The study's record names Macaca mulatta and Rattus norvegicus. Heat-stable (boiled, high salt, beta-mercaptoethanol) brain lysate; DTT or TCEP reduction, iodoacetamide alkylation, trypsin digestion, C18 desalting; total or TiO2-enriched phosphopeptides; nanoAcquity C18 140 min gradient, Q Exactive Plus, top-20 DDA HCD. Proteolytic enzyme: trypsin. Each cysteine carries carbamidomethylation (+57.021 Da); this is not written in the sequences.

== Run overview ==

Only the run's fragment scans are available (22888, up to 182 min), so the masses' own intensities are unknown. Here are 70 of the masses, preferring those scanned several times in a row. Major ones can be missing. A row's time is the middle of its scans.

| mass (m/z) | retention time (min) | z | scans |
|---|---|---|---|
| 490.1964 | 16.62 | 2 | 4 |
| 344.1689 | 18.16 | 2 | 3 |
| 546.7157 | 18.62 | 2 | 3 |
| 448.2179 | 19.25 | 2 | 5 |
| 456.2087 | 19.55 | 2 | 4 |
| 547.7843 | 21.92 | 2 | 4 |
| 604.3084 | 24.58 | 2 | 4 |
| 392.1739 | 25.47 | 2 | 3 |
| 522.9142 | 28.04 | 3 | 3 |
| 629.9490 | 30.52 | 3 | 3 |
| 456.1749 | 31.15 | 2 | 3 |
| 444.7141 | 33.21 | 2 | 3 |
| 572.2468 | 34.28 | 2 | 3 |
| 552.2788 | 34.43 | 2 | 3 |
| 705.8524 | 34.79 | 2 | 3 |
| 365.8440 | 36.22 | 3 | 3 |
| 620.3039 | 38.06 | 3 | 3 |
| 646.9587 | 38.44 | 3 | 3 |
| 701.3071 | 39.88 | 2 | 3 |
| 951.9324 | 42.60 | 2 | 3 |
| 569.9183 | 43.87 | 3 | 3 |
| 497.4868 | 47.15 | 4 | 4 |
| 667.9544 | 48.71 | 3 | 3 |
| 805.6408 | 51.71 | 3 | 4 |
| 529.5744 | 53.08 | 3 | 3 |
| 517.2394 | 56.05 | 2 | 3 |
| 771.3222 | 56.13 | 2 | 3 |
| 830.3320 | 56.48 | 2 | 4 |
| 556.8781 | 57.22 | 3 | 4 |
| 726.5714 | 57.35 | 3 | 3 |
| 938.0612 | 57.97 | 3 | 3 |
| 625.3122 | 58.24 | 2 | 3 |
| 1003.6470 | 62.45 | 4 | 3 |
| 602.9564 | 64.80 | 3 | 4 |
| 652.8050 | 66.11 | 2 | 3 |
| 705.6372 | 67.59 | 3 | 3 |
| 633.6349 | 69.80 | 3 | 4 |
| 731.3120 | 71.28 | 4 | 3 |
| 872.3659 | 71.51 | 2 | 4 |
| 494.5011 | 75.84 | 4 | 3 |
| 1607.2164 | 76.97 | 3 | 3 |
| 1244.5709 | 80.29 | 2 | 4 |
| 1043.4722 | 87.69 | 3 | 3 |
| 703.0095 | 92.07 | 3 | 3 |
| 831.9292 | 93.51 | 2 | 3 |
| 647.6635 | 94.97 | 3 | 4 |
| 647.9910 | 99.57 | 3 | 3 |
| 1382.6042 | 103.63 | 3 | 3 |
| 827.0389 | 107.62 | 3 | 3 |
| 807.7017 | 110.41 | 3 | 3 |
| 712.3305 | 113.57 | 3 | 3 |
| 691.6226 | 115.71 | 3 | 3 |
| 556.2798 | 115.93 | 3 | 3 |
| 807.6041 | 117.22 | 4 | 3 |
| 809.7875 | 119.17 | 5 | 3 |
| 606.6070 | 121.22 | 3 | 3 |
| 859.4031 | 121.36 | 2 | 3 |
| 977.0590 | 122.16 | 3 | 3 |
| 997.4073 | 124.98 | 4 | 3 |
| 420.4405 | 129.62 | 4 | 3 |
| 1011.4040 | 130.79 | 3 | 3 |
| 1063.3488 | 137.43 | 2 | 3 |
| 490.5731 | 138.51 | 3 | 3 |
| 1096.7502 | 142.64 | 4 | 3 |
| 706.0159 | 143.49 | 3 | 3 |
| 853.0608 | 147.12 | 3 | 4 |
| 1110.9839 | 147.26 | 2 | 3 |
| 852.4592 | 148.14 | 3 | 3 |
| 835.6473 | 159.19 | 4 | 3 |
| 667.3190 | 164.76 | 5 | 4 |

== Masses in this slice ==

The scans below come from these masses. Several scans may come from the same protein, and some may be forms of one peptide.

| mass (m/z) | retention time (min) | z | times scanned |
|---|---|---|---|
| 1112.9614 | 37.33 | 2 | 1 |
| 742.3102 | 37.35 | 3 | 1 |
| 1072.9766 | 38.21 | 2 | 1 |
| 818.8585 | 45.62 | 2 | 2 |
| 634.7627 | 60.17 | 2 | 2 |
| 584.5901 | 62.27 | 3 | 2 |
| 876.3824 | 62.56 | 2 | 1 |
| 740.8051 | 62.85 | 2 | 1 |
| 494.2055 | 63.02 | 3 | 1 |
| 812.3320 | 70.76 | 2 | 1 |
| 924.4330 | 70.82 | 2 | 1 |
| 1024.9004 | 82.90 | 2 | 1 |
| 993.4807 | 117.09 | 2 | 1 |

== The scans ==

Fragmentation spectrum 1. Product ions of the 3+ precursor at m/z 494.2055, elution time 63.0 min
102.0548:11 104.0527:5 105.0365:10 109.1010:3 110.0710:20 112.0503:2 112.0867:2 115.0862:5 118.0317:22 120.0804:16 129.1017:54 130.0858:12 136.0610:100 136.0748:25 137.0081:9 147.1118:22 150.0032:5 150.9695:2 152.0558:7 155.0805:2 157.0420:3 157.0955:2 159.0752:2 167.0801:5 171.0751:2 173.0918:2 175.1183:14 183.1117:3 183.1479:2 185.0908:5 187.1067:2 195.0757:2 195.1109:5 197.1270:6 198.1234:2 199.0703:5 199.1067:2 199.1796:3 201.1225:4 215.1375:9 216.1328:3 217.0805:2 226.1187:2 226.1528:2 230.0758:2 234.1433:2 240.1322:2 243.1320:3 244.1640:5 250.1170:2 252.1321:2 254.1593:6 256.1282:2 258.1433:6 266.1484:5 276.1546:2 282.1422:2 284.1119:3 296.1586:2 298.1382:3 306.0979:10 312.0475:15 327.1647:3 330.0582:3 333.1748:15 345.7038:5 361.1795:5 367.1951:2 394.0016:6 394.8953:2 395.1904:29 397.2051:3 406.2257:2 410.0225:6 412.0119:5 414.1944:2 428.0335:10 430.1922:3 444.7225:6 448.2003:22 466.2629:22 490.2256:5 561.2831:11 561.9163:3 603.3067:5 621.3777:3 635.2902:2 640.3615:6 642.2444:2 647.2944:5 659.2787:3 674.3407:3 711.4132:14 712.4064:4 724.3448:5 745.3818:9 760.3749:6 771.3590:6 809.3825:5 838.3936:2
Putative IDs:
* SKS(ph)EMNYIDGEK (fairly confident, 90%)
* S(ph)KSEMNYIDGEK (doubtful, 5%)
The peaks do not settle the modification site.
Peak assignments (best match): 102.0548 (imm. E) | 104.0527 (imm. M) | 129.1017 (y_1-H2O) | 130.0858 (y_1-NH3) | 136.0748 (imm. Y) | 147.1118 (y_1) | 198.1234 (b_2-H2O) | 199.1067 (b_2-NH3) | 216.1328 (b_2) | 258.1433 (y_2-H2O) | 276.1546 (y_2) | 333.1748 (y_3) | 414.1944 (b_4-H3PO4) | 430.1922 (y_4-H2O) | 448.2003 (y_4) | 561.2831 (y_5) | 659.2787 (b_6-H3PO4) | 724.3448 (y_6) | 838.3936 (y_7)

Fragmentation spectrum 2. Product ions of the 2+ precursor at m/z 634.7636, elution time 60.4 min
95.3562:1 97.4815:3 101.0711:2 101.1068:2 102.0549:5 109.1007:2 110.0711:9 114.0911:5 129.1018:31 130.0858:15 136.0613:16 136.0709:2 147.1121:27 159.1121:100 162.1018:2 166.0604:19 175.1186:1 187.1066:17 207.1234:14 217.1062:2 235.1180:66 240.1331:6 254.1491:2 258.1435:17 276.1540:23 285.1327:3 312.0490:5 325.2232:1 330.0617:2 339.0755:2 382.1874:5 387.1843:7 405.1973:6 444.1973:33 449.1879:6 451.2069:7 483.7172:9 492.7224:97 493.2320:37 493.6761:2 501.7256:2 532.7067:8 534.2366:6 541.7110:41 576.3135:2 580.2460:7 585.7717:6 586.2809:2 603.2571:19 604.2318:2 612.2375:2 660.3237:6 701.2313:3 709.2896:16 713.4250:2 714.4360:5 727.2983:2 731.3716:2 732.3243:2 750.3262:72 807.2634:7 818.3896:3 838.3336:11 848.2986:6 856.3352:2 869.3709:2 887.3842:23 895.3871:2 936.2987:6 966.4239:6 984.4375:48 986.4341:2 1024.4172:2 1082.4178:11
Putative IDs:
* SVPHFS(ph)EEEK (confident, 99%)
Peak assignments: 101.1068 (imm. K) | 102.0549 (imm. E) | 110.0711 (imm. H) | 129.1018 (y_1-H2O) | 130.0858 (y_1-NH3) | 147.1121 (y_1) | 159.1121 (a_2) | 187.1066 (b_2) | 207.1234 (PH-CO internal) | 235.1180 (PH internal) | 258.1435 (y_2-H2O) | 276.1540 (y_2) | 285.1327 (HF internal) | 382.1874 (PHF internal) | 387.1843 (y_3-H2O) | 405.1973 (y_3) | 444.1973 (y_7-H3PO4²⁺) | 492.7224 (y_8-H3PO4²⁺) | 532.7067 (y_8-H2O²⁺) | 534.2366 (y_4) | 541.7110 (y_8²⁺) | 585.7717 (precursor-H3PO4²⁺) | 603.2571 (y_5-H3PO4) | 701.2313 (y_5) | 750.3262 (y_6-H3PO4) | 807.2634 (PHFS(ph)EE internal) | 848.2986 (y_6) | 887.3842 (y_7-H3PO4) | 895.3871 (b_8-H3PO4) | 984.4375 (y_8-H3PO4) | 1024.4172 (b_9-H3PO4) | 1082.4178 (y_8)

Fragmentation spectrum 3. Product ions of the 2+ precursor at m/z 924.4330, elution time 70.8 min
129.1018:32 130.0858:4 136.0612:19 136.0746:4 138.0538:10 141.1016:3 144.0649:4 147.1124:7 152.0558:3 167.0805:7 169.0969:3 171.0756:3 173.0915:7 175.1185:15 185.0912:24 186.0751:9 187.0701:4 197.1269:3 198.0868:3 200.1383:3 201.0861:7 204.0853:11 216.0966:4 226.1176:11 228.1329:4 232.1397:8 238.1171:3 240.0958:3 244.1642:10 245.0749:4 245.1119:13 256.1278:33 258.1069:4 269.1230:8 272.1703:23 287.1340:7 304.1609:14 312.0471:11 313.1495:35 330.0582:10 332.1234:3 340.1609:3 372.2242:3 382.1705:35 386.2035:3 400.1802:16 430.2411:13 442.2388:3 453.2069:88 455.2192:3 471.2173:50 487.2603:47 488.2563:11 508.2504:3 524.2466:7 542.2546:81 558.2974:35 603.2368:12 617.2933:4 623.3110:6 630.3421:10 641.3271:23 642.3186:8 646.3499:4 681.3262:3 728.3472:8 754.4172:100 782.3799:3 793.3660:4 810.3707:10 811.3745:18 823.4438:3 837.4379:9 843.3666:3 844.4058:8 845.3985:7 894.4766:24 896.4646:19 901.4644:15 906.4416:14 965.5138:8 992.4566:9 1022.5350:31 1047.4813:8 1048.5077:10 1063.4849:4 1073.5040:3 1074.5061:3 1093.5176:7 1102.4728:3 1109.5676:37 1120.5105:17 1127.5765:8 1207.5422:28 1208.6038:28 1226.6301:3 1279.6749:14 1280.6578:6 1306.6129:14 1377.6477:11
Putative IDs:
* (ac)-AAAGSAAVSGAGT(ph)PVAGPTGR (confident, 99%)
Peak assignments: 167.0805 (b_2-H2O) | 175.1185 (y_1) | 185.0912 (b_2) | 197.1269 (PV internal) | 198.0868 (AGS-H2O internal) | 216.0966 (AGS internal) | 226.1176 (AGP internal) | 228.1329 (a_3) | 232.1397 (y_2) | 238.1171 (b_3-H2O) | 256.1278 (b_3) | 287.1340 (AAGS internal) | 313.1495 (b_4) | 382.1705 (b_5-H2O) | 400.1802 (b_5) | 430.2411 (y_4) | 453.2069 (b_6-H2O) | 471.2173 (b_6) | 487.2603 (y_5) | 524.2466 (b_7-H2O) | 542.2546 (b_7) | 558.2974 (y_6) | 623.3110 (b_8-H2O) | 641.3271 (b_8) | 754.4172 (y_8) | 894.4766 (y_10-H3PO4) | 965.5138 (y_11-H3PO4) | 992.4566 (y_10) | 1022.5350 (y_12-H3PO4) | 1063.4849 (y_11) | 1093.5176 (b_14-H3PO4) | 1109.5676 (y_13-H3PO4) | 1120.5105 (y_12) | 1207.5422 (y_13) | 1279.6749 (y_15-H3PO4) | 1306.6129 (y_14) | 1377.6477 (y_15)

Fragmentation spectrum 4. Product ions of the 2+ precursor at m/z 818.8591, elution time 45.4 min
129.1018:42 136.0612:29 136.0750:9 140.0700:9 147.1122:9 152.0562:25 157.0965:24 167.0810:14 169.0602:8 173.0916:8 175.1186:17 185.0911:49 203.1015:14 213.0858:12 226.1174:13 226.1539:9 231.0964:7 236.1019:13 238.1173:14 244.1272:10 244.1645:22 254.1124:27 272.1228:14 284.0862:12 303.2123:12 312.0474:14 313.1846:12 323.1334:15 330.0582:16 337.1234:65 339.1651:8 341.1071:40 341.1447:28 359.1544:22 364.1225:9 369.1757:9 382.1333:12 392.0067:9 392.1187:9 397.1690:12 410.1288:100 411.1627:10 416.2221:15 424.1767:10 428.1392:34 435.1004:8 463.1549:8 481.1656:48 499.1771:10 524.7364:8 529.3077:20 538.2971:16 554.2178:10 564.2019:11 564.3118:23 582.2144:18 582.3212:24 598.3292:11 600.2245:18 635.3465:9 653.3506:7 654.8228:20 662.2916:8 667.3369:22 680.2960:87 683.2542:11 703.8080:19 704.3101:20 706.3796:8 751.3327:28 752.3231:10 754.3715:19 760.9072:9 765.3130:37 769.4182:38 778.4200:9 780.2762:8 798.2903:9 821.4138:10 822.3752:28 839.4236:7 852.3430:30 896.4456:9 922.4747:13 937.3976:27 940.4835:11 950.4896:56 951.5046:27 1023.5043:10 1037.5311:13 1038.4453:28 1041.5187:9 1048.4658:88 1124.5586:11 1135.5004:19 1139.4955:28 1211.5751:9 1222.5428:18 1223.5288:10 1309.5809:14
Putative IDs:
* ETPSSSPVSPQES(ph)PK (confident, 99%)
Peak assignments: 129.1018 (y_1-H2O) | 147.1122 (y_1) | 203.1015 (a_2) | 213.0858 (b_2-H2O) | 226.1539 (y_2-H2O) | 231.0964 (b_2) | 244.1645 (y_2) | 254.1124 (PSS-H2O internal) | 272.1228 (PSS internal) | 313.1846 (y_3-H3PO4) | 359.1544 (PSSS internal) | 397.1690 (b_4-H2O) | 411.1627 (y_3) | 524.7364 (y_9²⁺) | 654.8228 (y_13-H3PO4²⁺) | 667.3369 (y_6-H3PO4) | 703.8080 (y_13²⁺) | 704.3101 (y_13²⁺ iso1) | 754.3715 (y_7-H3PO4) | 765.3130 (y_6) | 852.3430 (y_7) | 950.4896 (y_9-H3PO4) | 1037.5311 (y_10-H3PO4) | 1048.4658 (y_9) | 1124.5586 (y_11-H3PO4) | 1135.5004 (y_10) | 1211.5751 (y_12-H3PO4)

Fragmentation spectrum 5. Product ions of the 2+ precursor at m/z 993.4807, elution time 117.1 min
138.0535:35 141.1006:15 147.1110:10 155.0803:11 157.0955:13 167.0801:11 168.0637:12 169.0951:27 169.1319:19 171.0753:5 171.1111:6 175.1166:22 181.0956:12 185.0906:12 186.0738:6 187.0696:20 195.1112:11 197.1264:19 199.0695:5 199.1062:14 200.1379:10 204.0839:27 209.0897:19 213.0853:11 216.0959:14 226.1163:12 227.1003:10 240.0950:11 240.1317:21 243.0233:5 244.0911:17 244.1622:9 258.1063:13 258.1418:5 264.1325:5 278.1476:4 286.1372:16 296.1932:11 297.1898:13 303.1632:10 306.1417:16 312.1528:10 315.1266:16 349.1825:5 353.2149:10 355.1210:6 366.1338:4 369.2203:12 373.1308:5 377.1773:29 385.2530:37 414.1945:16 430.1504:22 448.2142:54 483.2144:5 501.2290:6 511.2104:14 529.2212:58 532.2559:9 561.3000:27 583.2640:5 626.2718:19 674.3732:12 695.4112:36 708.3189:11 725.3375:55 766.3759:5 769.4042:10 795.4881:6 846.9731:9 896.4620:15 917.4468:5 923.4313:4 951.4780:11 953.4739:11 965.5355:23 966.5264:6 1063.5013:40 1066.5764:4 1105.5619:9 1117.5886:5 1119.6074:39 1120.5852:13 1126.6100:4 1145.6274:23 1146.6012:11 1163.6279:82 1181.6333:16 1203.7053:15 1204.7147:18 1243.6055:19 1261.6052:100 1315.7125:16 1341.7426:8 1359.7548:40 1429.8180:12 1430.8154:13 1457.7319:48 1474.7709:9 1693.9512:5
Putative IDs:
* VGEQDPVPTPAELTS(ph)PIR (fairly confident, 90%)
* VGEQDPVPTPAELT(ph)SPIR (doubtful, 5%)
The peaks do not settle the modification site.
Peak assignments (best match): 157.0955 (b_2) | 175.1166 (y_1) | 258.1418 (a_3) | 286.1372 (b_3) | 312.1528 (DPV internal) | 315.1266 (GEQ internal) | 355.1210 (EQD-H2O internal) | 373.1308 (EQD internal) | 385.2530 (y_3) | 414.1945 (b_4) | 430.1504 (GEQD internal) | 501.2290 (a_5) | 511.2104 (b_5-H2O) | 529.2212 (b_5) | 532.2559 (y_9²⁺) | 626.2718 (b_6) | 708.3189 (b_7-NH3) | 725.3375 (b_7) | 766.3759 (y_6) | 923.4313 (b_9) | 965.5355 (y_9-H3PO4) | 1063.5013 (y_9) | 1066.5764 (y_10-H3PO4) | 1163.6279 (y_11-H3PO4) | 1243.6055 (y_11-H2O) | 1261.6052 (y_11) | 1359.7548 (y_13-H3PO4) | 1457.7319 (y_13) | 1474.7709 (y_14-H3PO4)

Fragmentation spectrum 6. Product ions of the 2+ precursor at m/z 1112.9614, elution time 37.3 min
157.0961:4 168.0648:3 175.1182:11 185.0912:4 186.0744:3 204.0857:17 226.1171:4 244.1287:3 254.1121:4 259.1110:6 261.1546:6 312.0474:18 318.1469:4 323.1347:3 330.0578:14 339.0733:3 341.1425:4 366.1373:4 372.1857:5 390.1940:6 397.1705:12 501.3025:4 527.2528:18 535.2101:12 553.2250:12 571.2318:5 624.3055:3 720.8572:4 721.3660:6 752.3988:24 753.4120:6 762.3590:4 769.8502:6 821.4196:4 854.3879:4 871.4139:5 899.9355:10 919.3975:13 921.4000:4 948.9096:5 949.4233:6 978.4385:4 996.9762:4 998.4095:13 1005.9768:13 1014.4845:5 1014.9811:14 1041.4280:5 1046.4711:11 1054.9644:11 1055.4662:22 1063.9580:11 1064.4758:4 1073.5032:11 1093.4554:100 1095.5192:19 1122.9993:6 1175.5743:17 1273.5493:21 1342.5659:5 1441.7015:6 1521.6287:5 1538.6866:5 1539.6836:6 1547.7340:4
Putative IDs:
* ETPSSSPVS(ph)PQES(ph)PKHENK (confident, 99%)
Peak assignments: 244.1287 (y_2-NH3) | 261.1546 (y_2) | 372.1857 (y_3-H2O) | 390.1940 (y_3) | 397.1705 (b_4-H2O) | 527.2528 (y_4) | 571.2318 (b_6-H2O) | 752.3988 (y_6) | 769.8502 (y_13-H3PO4²⁺) | 821.4196 (y_7-H3PO4) | 854.3879 (b_9-H3PO4) | 919.3975 (y_7) | 1063.9580 (precursor-H3PO4²⁺) | 1175.5743 (y_10-H3PO4) | 1273.5493 (y_10) | 1342.5659 (y_11-H3PO4) | 1538.6866 (y_13-H3PO4) | 1539.6836 (y_13-H3PO4 iso1)

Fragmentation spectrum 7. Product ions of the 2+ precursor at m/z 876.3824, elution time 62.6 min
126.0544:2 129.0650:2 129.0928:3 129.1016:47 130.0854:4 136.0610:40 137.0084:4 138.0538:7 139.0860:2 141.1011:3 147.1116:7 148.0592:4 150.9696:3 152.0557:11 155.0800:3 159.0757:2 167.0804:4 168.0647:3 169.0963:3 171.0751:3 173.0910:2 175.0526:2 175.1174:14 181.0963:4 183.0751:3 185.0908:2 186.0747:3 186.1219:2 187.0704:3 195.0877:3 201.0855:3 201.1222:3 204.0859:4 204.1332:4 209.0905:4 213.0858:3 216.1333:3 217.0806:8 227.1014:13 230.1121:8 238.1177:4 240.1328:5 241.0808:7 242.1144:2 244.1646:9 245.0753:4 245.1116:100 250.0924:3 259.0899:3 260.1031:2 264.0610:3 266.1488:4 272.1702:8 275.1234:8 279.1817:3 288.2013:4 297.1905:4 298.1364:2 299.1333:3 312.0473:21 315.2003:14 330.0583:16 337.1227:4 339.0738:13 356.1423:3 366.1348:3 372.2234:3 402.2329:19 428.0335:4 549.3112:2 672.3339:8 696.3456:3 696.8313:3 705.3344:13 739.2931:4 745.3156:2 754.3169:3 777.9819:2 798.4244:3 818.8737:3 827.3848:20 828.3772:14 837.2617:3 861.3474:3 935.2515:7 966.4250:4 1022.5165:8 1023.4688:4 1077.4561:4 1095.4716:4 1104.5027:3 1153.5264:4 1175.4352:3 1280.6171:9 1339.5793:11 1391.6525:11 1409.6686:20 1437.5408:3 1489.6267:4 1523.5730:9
Putative IDs:
* KSVPHFS(ph)EEEKEPE (fairly confident, 90%)
Peak assignments: 148.0592 (y_1) | 216.1333 (b_2) | 227.1014 (y_2-H2O) | 245.1116 (y_2) | 297.1905 (b_3-H2O) | 315.2003 (b_3) | 356.1423 (y_3-H2O) | 549.3112 (b_5) | 705.3344 (b_12-H3PO4²⁺) | 745.3156 (b_12-H2O²⁺) | 754.3169 (b_12²⁺) | 827.3848 (precursor-H3PO4²⁺) | 1280.6171 (b_11-H3PO4) | 1339.5793 (y_11-H3PO4) | 1409.6686 (b_12-H3PO4) | 1437.5408 (y_11) | 1489.6267 (b_12-H2O)

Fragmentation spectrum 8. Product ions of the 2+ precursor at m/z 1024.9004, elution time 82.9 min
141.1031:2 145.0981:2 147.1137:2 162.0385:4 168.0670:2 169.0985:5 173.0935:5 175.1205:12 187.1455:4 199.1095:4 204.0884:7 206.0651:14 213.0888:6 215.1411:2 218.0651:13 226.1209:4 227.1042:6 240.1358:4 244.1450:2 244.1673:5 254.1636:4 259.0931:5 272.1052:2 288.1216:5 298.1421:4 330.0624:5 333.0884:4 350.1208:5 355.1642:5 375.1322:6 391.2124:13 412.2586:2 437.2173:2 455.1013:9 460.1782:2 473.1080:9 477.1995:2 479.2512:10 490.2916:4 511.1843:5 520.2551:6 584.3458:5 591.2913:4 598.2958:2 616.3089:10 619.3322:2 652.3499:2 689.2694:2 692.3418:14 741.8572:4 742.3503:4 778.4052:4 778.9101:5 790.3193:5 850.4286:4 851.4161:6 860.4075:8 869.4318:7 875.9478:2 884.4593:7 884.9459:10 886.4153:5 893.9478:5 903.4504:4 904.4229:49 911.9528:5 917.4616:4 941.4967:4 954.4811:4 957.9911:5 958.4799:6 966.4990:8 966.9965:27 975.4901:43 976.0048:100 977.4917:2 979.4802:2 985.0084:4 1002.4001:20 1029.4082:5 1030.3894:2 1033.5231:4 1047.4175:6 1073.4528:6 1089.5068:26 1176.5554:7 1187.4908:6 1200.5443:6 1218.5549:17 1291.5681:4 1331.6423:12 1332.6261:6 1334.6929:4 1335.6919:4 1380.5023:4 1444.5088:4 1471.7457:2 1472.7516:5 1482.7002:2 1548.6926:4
Putative IDs:
* TADDGCLENAPDTAEFS(ph)R (confident, 99%)
Peak assignments: 145.0981 (a_2) | 173.0935 (b_2) | 175.1205 (y_1) | 244.1450 (y_2-H3PO4) | 288.1216 (b_3) | 333.0884 (DGC internal) | 391.2124 (y_3-H3PO4) | 520.2551 (y_4-H3PO4) | 591.2913 (y_5-H3PO4) | 689.2694 (y_5) | 692.3418 (y_6-H3PO4) | 790.3193 (y_6) | 904.4229 (y_8-H3PO4) | 1002.4001 (y_8) | 1029.4082 (b_10-H2O) | 1030.3894 (b_10-NH3) | 1047.4175 (b_10) | 1089.5068 (y_10-H3PO4) | 1187.4908 (y_10) | 1218.5549 (y_11-H3PO4) | 1331.6423 (y_12-H3PO4) | 1548.6926 (y_14-H3PO4)

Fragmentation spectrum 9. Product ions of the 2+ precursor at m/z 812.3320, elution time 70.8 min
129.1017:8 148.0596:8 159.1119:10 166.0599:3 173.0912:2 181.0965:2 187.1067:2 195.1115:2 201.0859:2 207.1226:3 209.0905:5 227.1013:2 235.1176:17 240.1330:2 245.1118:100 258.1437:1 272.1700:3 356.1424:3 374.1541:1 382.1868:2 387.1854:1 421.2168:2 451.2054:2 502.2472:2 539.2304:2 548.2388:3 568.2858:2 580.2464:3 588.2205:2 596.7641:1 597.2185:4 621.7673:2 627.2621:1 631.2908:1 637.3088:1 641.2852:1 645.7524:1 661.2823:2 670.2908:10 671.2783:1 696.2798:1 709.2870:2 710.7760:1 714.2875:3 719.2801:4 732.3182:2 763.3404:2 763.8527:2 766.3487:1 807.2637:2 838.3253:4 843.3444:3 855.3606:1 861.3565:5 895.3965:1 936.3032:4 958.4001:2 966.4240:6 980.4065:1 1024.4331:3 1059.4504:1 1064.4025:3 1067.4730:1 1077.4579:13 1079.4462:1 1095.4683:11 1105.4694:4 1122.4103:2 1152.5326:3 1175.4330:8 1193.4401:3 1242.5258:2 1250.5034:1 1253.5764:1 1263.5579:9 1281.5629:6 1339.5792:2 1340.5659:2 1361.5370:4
Relative to scan 7, this peptide measures about 128.10 Da lighter. Shared peaks include that scan's y_1 and y_2. Moved by the same mass: scan 7's b_5 to 421.2168 (b_4 here).
Putative IDs:
* SVPHFS(ph)EEEKEPE (confident, 99%)
Peak assignments: 148.0596 (y_1) | 159.1119 (a_2) | 187.1067 (b_2) | 207.1226 (PH-CO internal) | 227.1013 (y_2-H2O) | 235.1176 (PH internal) | 240.1330 (EK-H2O internal) | 245.1118 (y_2) | 258.1437 (EK internal) | 356.1424 (y_3-H2O) | 374.1541 (y_3) | 382.1868 (PHF internal) | 387.1854 (EEK internal) | 421.2168 (b_4) | 502.2472 (y_4) | 568.2858 (b_5) | 621.7673 (y_10-H3PO4²⁺) | 631.2908 (y_5) | 637.3088 (b_6-H3PO4) | 641.2852 (b_11-H3PO4²⁺) | 670.2908 (y_11-H3PO4²⁺) | 719.2801 (y_11²⁺) | 763.3404 (precursor-H3PO4²⁺) | 766.3487 (b_7-H3PO4) | 807.2637 (PHFS(ph)EE internal) | 895.3965 (b_8-H3PO4) | 958.4001 (y_8-H3PO4) | 1024.4331 (b_9-H3PO4) | 1105.4694 (y_9-H3PO4) | 1122.4103 (b_9) | 1152.5326 (b_10-H3PO4) | 1242.5258 (y_10-H3PO4) | 1250.5034 (b_10) | 1281.5629 (b_11-H3PO4) | 1339.5792 (y_11-H3PO4) | 1361.5370 (b_11-H2O)

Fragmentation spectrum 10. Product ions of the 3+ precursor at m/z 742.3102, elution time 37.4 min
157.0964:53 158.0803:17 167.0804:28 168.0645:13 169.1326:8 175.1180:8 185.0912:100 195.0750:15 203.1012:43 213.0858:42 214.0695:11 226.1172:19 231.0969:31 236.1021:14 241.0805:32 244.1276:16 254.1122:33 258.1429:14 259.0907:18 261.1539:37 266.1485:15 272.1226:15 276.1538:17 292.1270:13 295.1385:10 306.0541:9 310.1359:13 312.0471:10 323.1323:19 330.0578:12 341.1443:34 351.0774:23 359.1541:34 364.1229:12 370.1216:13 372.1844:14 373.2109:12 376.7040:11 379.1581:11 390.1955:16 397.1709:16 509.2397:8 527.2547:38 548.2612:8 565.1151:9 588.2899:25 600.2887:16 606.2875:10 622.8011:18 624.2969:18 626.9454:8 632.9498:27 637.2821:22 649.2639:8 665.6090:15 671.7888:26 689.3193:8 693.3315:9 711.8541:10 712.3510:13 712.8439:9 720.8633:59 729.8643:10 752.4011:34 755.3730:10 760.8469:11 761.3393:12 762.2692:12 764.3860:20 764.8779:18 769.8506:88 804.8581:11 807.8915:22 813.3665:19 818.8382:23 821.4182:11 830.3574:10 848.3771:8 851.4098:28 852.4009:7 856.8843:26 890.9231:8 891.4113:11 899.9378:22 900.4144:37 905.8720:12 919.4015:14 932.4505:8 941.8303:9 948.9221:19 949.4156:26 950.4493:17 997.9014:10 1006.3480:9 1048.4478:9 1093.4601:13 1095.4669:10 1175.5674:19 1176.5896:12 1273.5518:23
Same neutral mass as scan 6, in a different charge state and at about the same time. The peaks in common include that scan's y_2, y_3, y_4, y_6, y_7 and y_10.
Putative IDs:
* ETPSSSPVS(ph)PQES(ph)PKHENK (confident, 99%)
Peak assignments: 203.1012 (a_2) | 213.0858 (b_2-H2O) | 231.0969 (b_2) | 244.1276 (y_2-NH3) | 254.1122 (PSS-H2O internal) | 261.1539 (y_2) | 272.1226 (PSS internal) | 310.1359 (b_3-H2O) | 359.1541 (PSSS internal) | 364.1229 (PVS(ph) internal) | 372.1844 (y_3-H2O) | 376.7040 (y_6²⁺) | 390.1955 (y_3) | 397.1709 (b_4-H2O) | 509.2397 (y_4-H2O) | 527.2547 (y_4) | 588.2899 (y_10-H3PO4²⁺) | 637.2821 (y_10²⁺) | 665.6090 (y_17³⁺) | 671.7888 (y_11-H3PO4²⁺) | 752.4011 (y_6) | 769.8506 (y_13-H3PO4²⁺) | 813.3665 (y_14-H3PO4²⁺) | 818.8382 (y_13²⁺) | 821.4182 (y_7-H3PO4) | 856.8843 (y_15-H3PO4²⁺) | 905.8720 (y_15²⁺) | 919.4015 (y_7) | 948.9221 (y_17-H3PO4²⁺) | 949.4156 (y_17-H3PO4²⁺ iso1) | 997.9014 (y_17²⁺) | 1048.4478 (y_8) | 1175.5674 (y_10-H3PO4) | 1273.5518 (y_10)

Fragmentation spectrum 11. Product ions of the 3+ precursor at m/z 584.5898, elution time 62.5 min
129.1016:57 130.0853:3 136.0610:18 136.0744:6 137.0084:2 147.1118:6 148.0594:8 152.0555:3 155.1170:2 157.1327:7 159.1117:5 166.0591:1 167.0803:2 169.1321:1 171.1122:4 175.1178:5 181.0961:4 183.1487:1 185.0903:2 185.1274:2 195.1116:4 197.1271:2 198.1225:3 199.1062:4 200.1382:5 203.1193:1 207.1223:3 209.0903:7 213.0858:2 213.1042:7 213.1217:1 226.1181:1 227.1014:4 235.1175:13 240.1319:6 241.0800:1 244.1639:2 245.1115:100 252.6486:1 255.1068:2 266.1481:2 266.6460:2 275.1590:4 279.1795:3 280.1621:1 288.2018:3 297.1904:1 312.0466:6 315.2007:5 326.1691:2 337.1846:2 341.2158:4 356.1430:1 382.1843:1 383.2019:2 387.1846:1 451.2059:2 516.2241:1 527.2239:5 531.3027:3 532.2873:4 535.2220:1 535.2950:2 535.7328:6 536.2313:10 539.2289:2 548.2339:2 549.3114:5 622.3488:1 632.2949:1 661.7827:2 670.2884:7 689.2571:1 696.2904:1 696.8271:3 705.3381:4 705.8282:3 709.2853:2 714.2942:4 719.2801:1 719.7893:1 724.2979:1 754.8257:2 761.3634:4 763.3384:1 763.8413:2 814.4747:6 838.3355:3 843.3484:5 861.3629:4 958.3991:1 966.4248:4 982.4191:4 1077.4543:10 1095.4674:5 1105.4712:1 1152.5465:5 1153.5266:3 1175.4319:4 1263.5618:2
Same neutral mass as scan 7, at another charge and at about the same time. Recurring here: scan 7's b_3, b_5, y_1 and y_2.
Putative IDs:
* KSVPHFS(ph)EEEKEPE (confident, 99%)
Peak assignments: 148.0594 (y_1) | 198.1225 (b_2-H2O) | 199.1062 (b_2-NH3) | 227.1014 (y_2-H2O) | 245.1115 (y_2) | 266.6460 (b_5-NH3²⁺) | 275.1590 (b_5²⁺) | 297.1904 (b_3-H2O) | 315.2007 (b_3) | 356.1430 (y_3-H2O) | 382.1843 (PHF internal) | 383.2019 (b_7-H3PO4²⁺) | 387.1846 (EEK internal) | 516.2241 (EEEK internal) | 531.3027 (b_5-H2O) | 532.2873 (b_5-NH3) | 549.3114 (b_5) | 670.2884 (y_11-H3PO4²⁺) | 705.3381 (b_12-H3PO4²⁺) | 719.2801 (y_11²⁺) | 763.3384 (y_13-H3PO4²⁺) | 763.8413 (y_13-H3PO4²⁺ iso1) | 958.3991 (y_8-H3PO4) | 1105.4712 (y_9-H3PO4)

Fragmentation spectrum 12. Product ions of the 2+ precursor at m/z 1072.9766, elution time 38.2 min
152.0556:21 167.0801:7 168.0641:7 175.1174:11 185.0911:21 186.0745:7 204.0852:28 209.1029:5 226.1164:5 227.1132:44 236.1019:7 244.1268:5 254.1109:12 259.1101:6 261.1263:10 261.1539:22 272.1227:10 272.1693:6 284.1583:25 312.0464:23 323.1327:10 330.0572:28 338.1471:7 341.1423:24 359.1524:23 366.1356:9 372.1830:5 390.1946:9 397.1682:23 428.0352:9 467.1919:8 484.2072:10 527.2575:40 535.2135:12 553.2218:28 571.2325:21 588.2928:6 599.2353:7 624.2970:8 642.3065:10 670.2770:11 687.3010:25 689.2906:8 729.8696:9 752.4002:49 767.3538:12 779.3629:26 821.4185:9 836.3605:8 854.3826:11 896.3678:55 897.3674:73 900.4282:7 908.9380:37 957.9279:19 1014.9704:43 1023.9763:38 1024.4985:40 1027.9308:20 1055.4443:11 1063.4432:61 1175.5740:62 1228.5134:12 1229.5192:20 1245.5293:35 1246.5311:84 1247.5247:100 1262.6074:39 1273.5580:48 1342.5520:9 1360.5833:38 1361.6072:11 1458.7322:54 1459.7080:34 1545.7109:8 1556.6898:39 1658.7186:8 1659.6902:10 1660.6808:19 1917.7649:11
Relative to scan 6, the neutral mass is about 79.97 Da lighter. Shared peaks include that scan's y_2, y_3, y_4, y_6 and y_10.
Putative IDs:
* ETPSSSPVSPQES(ph)PKHENK (confident, 99%)
Peak assignments: 244.1268 (y_2-NH3) | 254.1109 (PSS-H2O internal) | 261.1539 (y_2) | 272.1227 (PSS internal) | 284.1583 (SPV internal) | 359.1524 (PSSS internal) | 372.1830 (y_3-H2O) | 390.1946 (y_3) | 397.1682 (b_4-H2O) | 484.2072 (b_5-H2O) | 527.2575 (y_4) | 571.2325 (b_6-H2O) | 588.2928 (y_10-H3PO4²⁺) | 729.8696 (y_13-H3PO4²⁺) | 752.4002 (y_6) | 767.3538 (b_8-H2O) | 821.4185 (y_7-H3PO4) | 854.3826 (b_9-H2O) | 908.9380 (y_17-H3PO4²⁺) | 957.9279 (y_17²⁺) | 1023.9763 (precursor-H3PO4²⁺) | 1175.5740 (y_10-H3PO4) | 1262.6074 (y_11-H3PO4) | 1273.5580 (y_10) | 1342.5520 (y_11-H2O) | 1360.5833 (y_11) | 1458.7322 (y_13-H3PO4) | 1556.6898 (y_13)

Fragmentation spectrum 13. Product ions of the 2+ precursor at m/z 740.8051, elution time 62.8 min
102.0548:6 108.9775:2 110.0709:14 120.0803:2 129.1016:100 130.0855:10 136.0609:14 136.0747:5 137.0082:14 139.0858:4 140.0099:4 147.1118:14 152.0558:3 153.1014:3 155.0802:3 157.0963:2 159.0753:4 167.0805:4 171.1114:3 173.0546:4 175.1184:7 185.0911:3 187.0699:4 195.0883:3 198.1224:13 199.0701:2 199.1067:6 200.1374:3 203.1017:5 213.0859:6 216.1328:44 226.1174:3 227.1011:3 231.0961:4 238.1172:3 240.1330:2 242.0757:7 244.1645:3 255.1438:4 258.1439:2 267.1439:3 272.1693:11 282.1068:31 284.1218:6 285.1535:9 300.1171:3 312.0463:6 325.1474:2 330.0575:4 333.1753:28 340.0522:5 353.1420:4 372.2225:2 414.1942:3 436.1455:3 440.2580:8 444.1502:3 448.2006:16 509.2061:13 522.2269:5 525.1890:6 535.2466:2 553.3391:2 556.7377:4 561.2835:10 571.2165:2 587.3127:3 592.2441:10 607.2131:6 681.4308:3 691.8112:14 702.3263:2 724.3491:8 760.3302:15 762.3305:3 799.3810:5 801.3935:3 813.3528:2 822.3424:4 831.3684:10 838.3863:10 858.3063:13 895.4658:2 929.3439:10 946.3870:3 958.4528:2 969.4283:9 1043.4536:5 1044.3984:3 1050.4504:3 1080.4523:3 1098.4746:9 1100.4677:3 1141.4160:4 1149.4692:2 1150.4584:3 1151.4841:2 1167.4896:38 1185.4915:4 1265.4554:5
Same neutral mass as scan 1, at another charge and at about the same time. Shared peaks include scan 1's b_2, y_1, y_3, y_4, y_5, y_6 and y_7.
Putative IDs:
* SKS(ph)EMNYIDGEK (confident, 99%)
Peak assignments: 102.0548 (imm. E) | 129.1016 (y_1-H2O) | 130.0855 (y_1-NH3) | 136.0747 (imm. Y) | 147.1118 (y_1) | 198.1224 (b_2-H2O) | 199.1067 (b_2-NH3) | 216.1328 (b_2) | 258.1439 (y_2-H2O) | 285.1535 (b_3-H3PO4) | 333.1753 (y_3) | 414.1942 (b_4-H3PO4) | 448.2006 (y_4) | 561.2835 (y_5) | 691.8112 (precursor-H3PO4²⁺) | 724.3491 (y_6) | 822.3424 (b_7-H3PO4) | 838.3863 (y_7) | 969.4283 (y_8) | 1050.4504 (b_9-H3PO4) | 1080.4523 (y_9-H2O) | 1098.4746 (y_9) | 1167.4896 (y_10-H3PO4) | 1265.4554 (y_10)

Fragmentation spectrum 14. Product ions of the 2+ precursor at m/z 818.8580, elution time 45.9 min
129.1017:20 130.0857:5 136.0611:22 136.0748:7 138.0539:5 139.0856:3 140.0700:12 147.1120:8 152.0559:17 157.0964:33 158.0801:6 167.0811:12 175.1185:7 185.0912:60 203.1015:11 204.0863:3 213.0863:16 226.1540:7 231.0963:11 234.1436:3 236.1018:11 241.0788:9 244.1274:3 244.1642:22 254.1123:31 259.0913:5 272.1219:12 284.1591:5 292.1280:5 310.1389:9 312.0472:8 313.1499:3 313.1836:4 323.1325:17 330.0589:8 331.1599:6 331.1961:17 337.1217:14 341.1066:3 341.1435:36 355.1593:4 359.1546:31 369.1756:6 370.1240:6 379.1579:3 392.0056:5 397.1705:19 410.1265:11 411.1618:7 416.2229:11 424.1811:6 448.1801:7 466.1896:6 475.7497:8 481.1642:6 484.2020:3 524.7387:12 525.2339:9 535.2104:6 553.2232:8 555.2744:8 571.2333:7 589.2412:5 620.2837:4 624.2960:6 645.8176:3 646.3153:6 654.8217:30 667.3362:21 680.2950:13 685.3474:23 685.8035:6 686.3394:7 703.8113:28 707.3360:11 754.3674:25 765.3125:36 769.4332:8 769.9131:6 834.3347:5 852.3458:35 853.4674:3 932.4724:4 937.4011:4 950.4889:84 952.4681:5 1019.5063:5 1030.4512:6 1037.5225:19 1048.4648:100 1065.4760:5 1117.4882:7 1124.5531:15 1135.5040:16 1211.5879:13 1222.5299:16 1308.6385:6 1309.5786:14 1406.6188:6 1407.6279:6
Same precursor as scan 4. The peaks in common include that scan's y_2, y_3, y_6, y_7, y_9, y_9²⁺, y_10 and y_13²⁺.
Putative IDs:
* ETPSSSPVSPQES(ph)PK (fairly confident, 90%)
* ETPSSSPVS(ph)PQESPK (doubtful, 5%)
The peaks do not settle the modification site.
Peak assignments (best match): 129.1017 (y_1-H2O) | 130.0857 (y_1-NH3) | 147.1120 (y_1) | 157.0964 (PS-CO internal) | 167.0811 (PS-H2O internal) | 185.0912 (PS internal) | 203.1015 (a_2) | 213.0863 (b_2-H2O) | 226.1540 (y_2-H2O) | 231.0963 (b_2) | 244.1642 (y_2) | 254.1123 (PSS-H2O internal) | 272.1219 (PSS internal) | 284.1591 (SPV internal) | 310.1389 (b_3-H2O) | 313.1499 (SPQ internal) | 313.1836 (y_3-H3PO4) | 355.1593 (PQE internal) | 359.1546 (PSSS internal) | 397.1705 (b_4-H2O) | 411.1618 (y_3) | 475.7497 (y_9-H3PO4²⁺) | 484.2020 (b_5-H2O) | 524.7387 (y_9²⁺) | 555.2744 (PSSSPV internal) | 571.2333 (b_6-H2O) | 589.2412 (b_6) | 654.8217 (y_13-H3PO4²⁺) | 667.3362 (y_6-H3PO4) | 703.8113 (y_13²⁺) | 754.3674 (y_7-H3PO4) | 765.3125 (y_6) | 834.3347 (y_7-H2O) | 852.3458 (y_7) | 950.4889 (y_9-H3PO4) | 1030.4512 (y_9-H2O) | 1037.5225 (y_10-H3PO4) | 1048.4648 (y_9) | 1117.4882 (y_10-H2O) | 1124.5531 (y_11-H3PO4) | 1135.5040 (y_10) | 1211.5879 (y_12-H3PO4) | 1222.5299 (y_11) | 1308.6385 (y_13-H3PO4) | 1406.6188 (y_13) | 1407.6279 (y_13 iso1)

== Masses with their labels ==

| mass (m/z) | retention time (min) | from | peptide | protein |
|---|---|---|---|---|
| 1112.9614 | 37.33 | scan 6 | ETPSSSPVS(ph)PQES(ph)PKHENK | Sorbs1 |
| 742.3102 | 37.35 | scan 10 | ETPSSSPVS(ph)PQES(ph)PKHENK | Sorbs1 |
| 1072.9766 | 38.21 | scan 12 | ETPSSSPVSPQES(ph)PKHENK | Sorbs1 |
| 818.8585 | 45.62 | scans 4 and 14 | ETPSSSPVSPQES(ph)PK | Sorbs1 |
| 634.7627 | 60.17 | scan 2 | SVPHFS(ph)EEEK | Scg5 |
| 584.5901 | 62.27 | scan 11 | KSVPHFS(ph)EEEKEPE | Scg5 |
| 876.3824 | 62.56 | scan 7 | KSVPHFS(ph)EEEKEPE | Scg5 |
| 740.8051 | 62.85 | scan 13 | SKS(ph)EMNYIDGEK | Sorbs1 |
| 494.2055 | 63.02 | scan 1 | SKS(ph)EMNYIDGEK (site uncertain) | Sorbs1 |
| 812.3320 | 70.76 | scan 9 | SVPHFS(ph)EEEKEPE | Scg5 |
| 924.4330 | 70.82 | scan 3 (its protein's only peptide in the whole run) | (ac)-AAAGSAAVSGAGT(ph)PVAGPTGR | Snapin (rests on one peptide) |
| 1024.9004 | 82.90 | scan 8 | TADDGCLENAPDTAEFS(ph)R | Scg5 |
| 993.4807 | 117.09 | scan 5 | VGEQDPVPTPAELTS(ph)PIR (site uncertain) | Sorbs1 |

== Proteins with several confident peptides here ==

- Scans 1, 4, 5, 6, 10, 12, 13 and 14: 4 peptides of Sorbin and SH3 domain containing 1 (Sorbs1, A0A8I6AFH7, Rattus norvegicus). These scans cover residues 78-96, 566-583 and 688-699 of its 1514 residues.
- Scans 2, 7, 8, 9 and 11: 4 peptides of Neuroendocrine protein 7B2 (Scg5, P27682, Rattus norvegicus). These scans cover residues 123-140 and 197-210 of its 210 residues.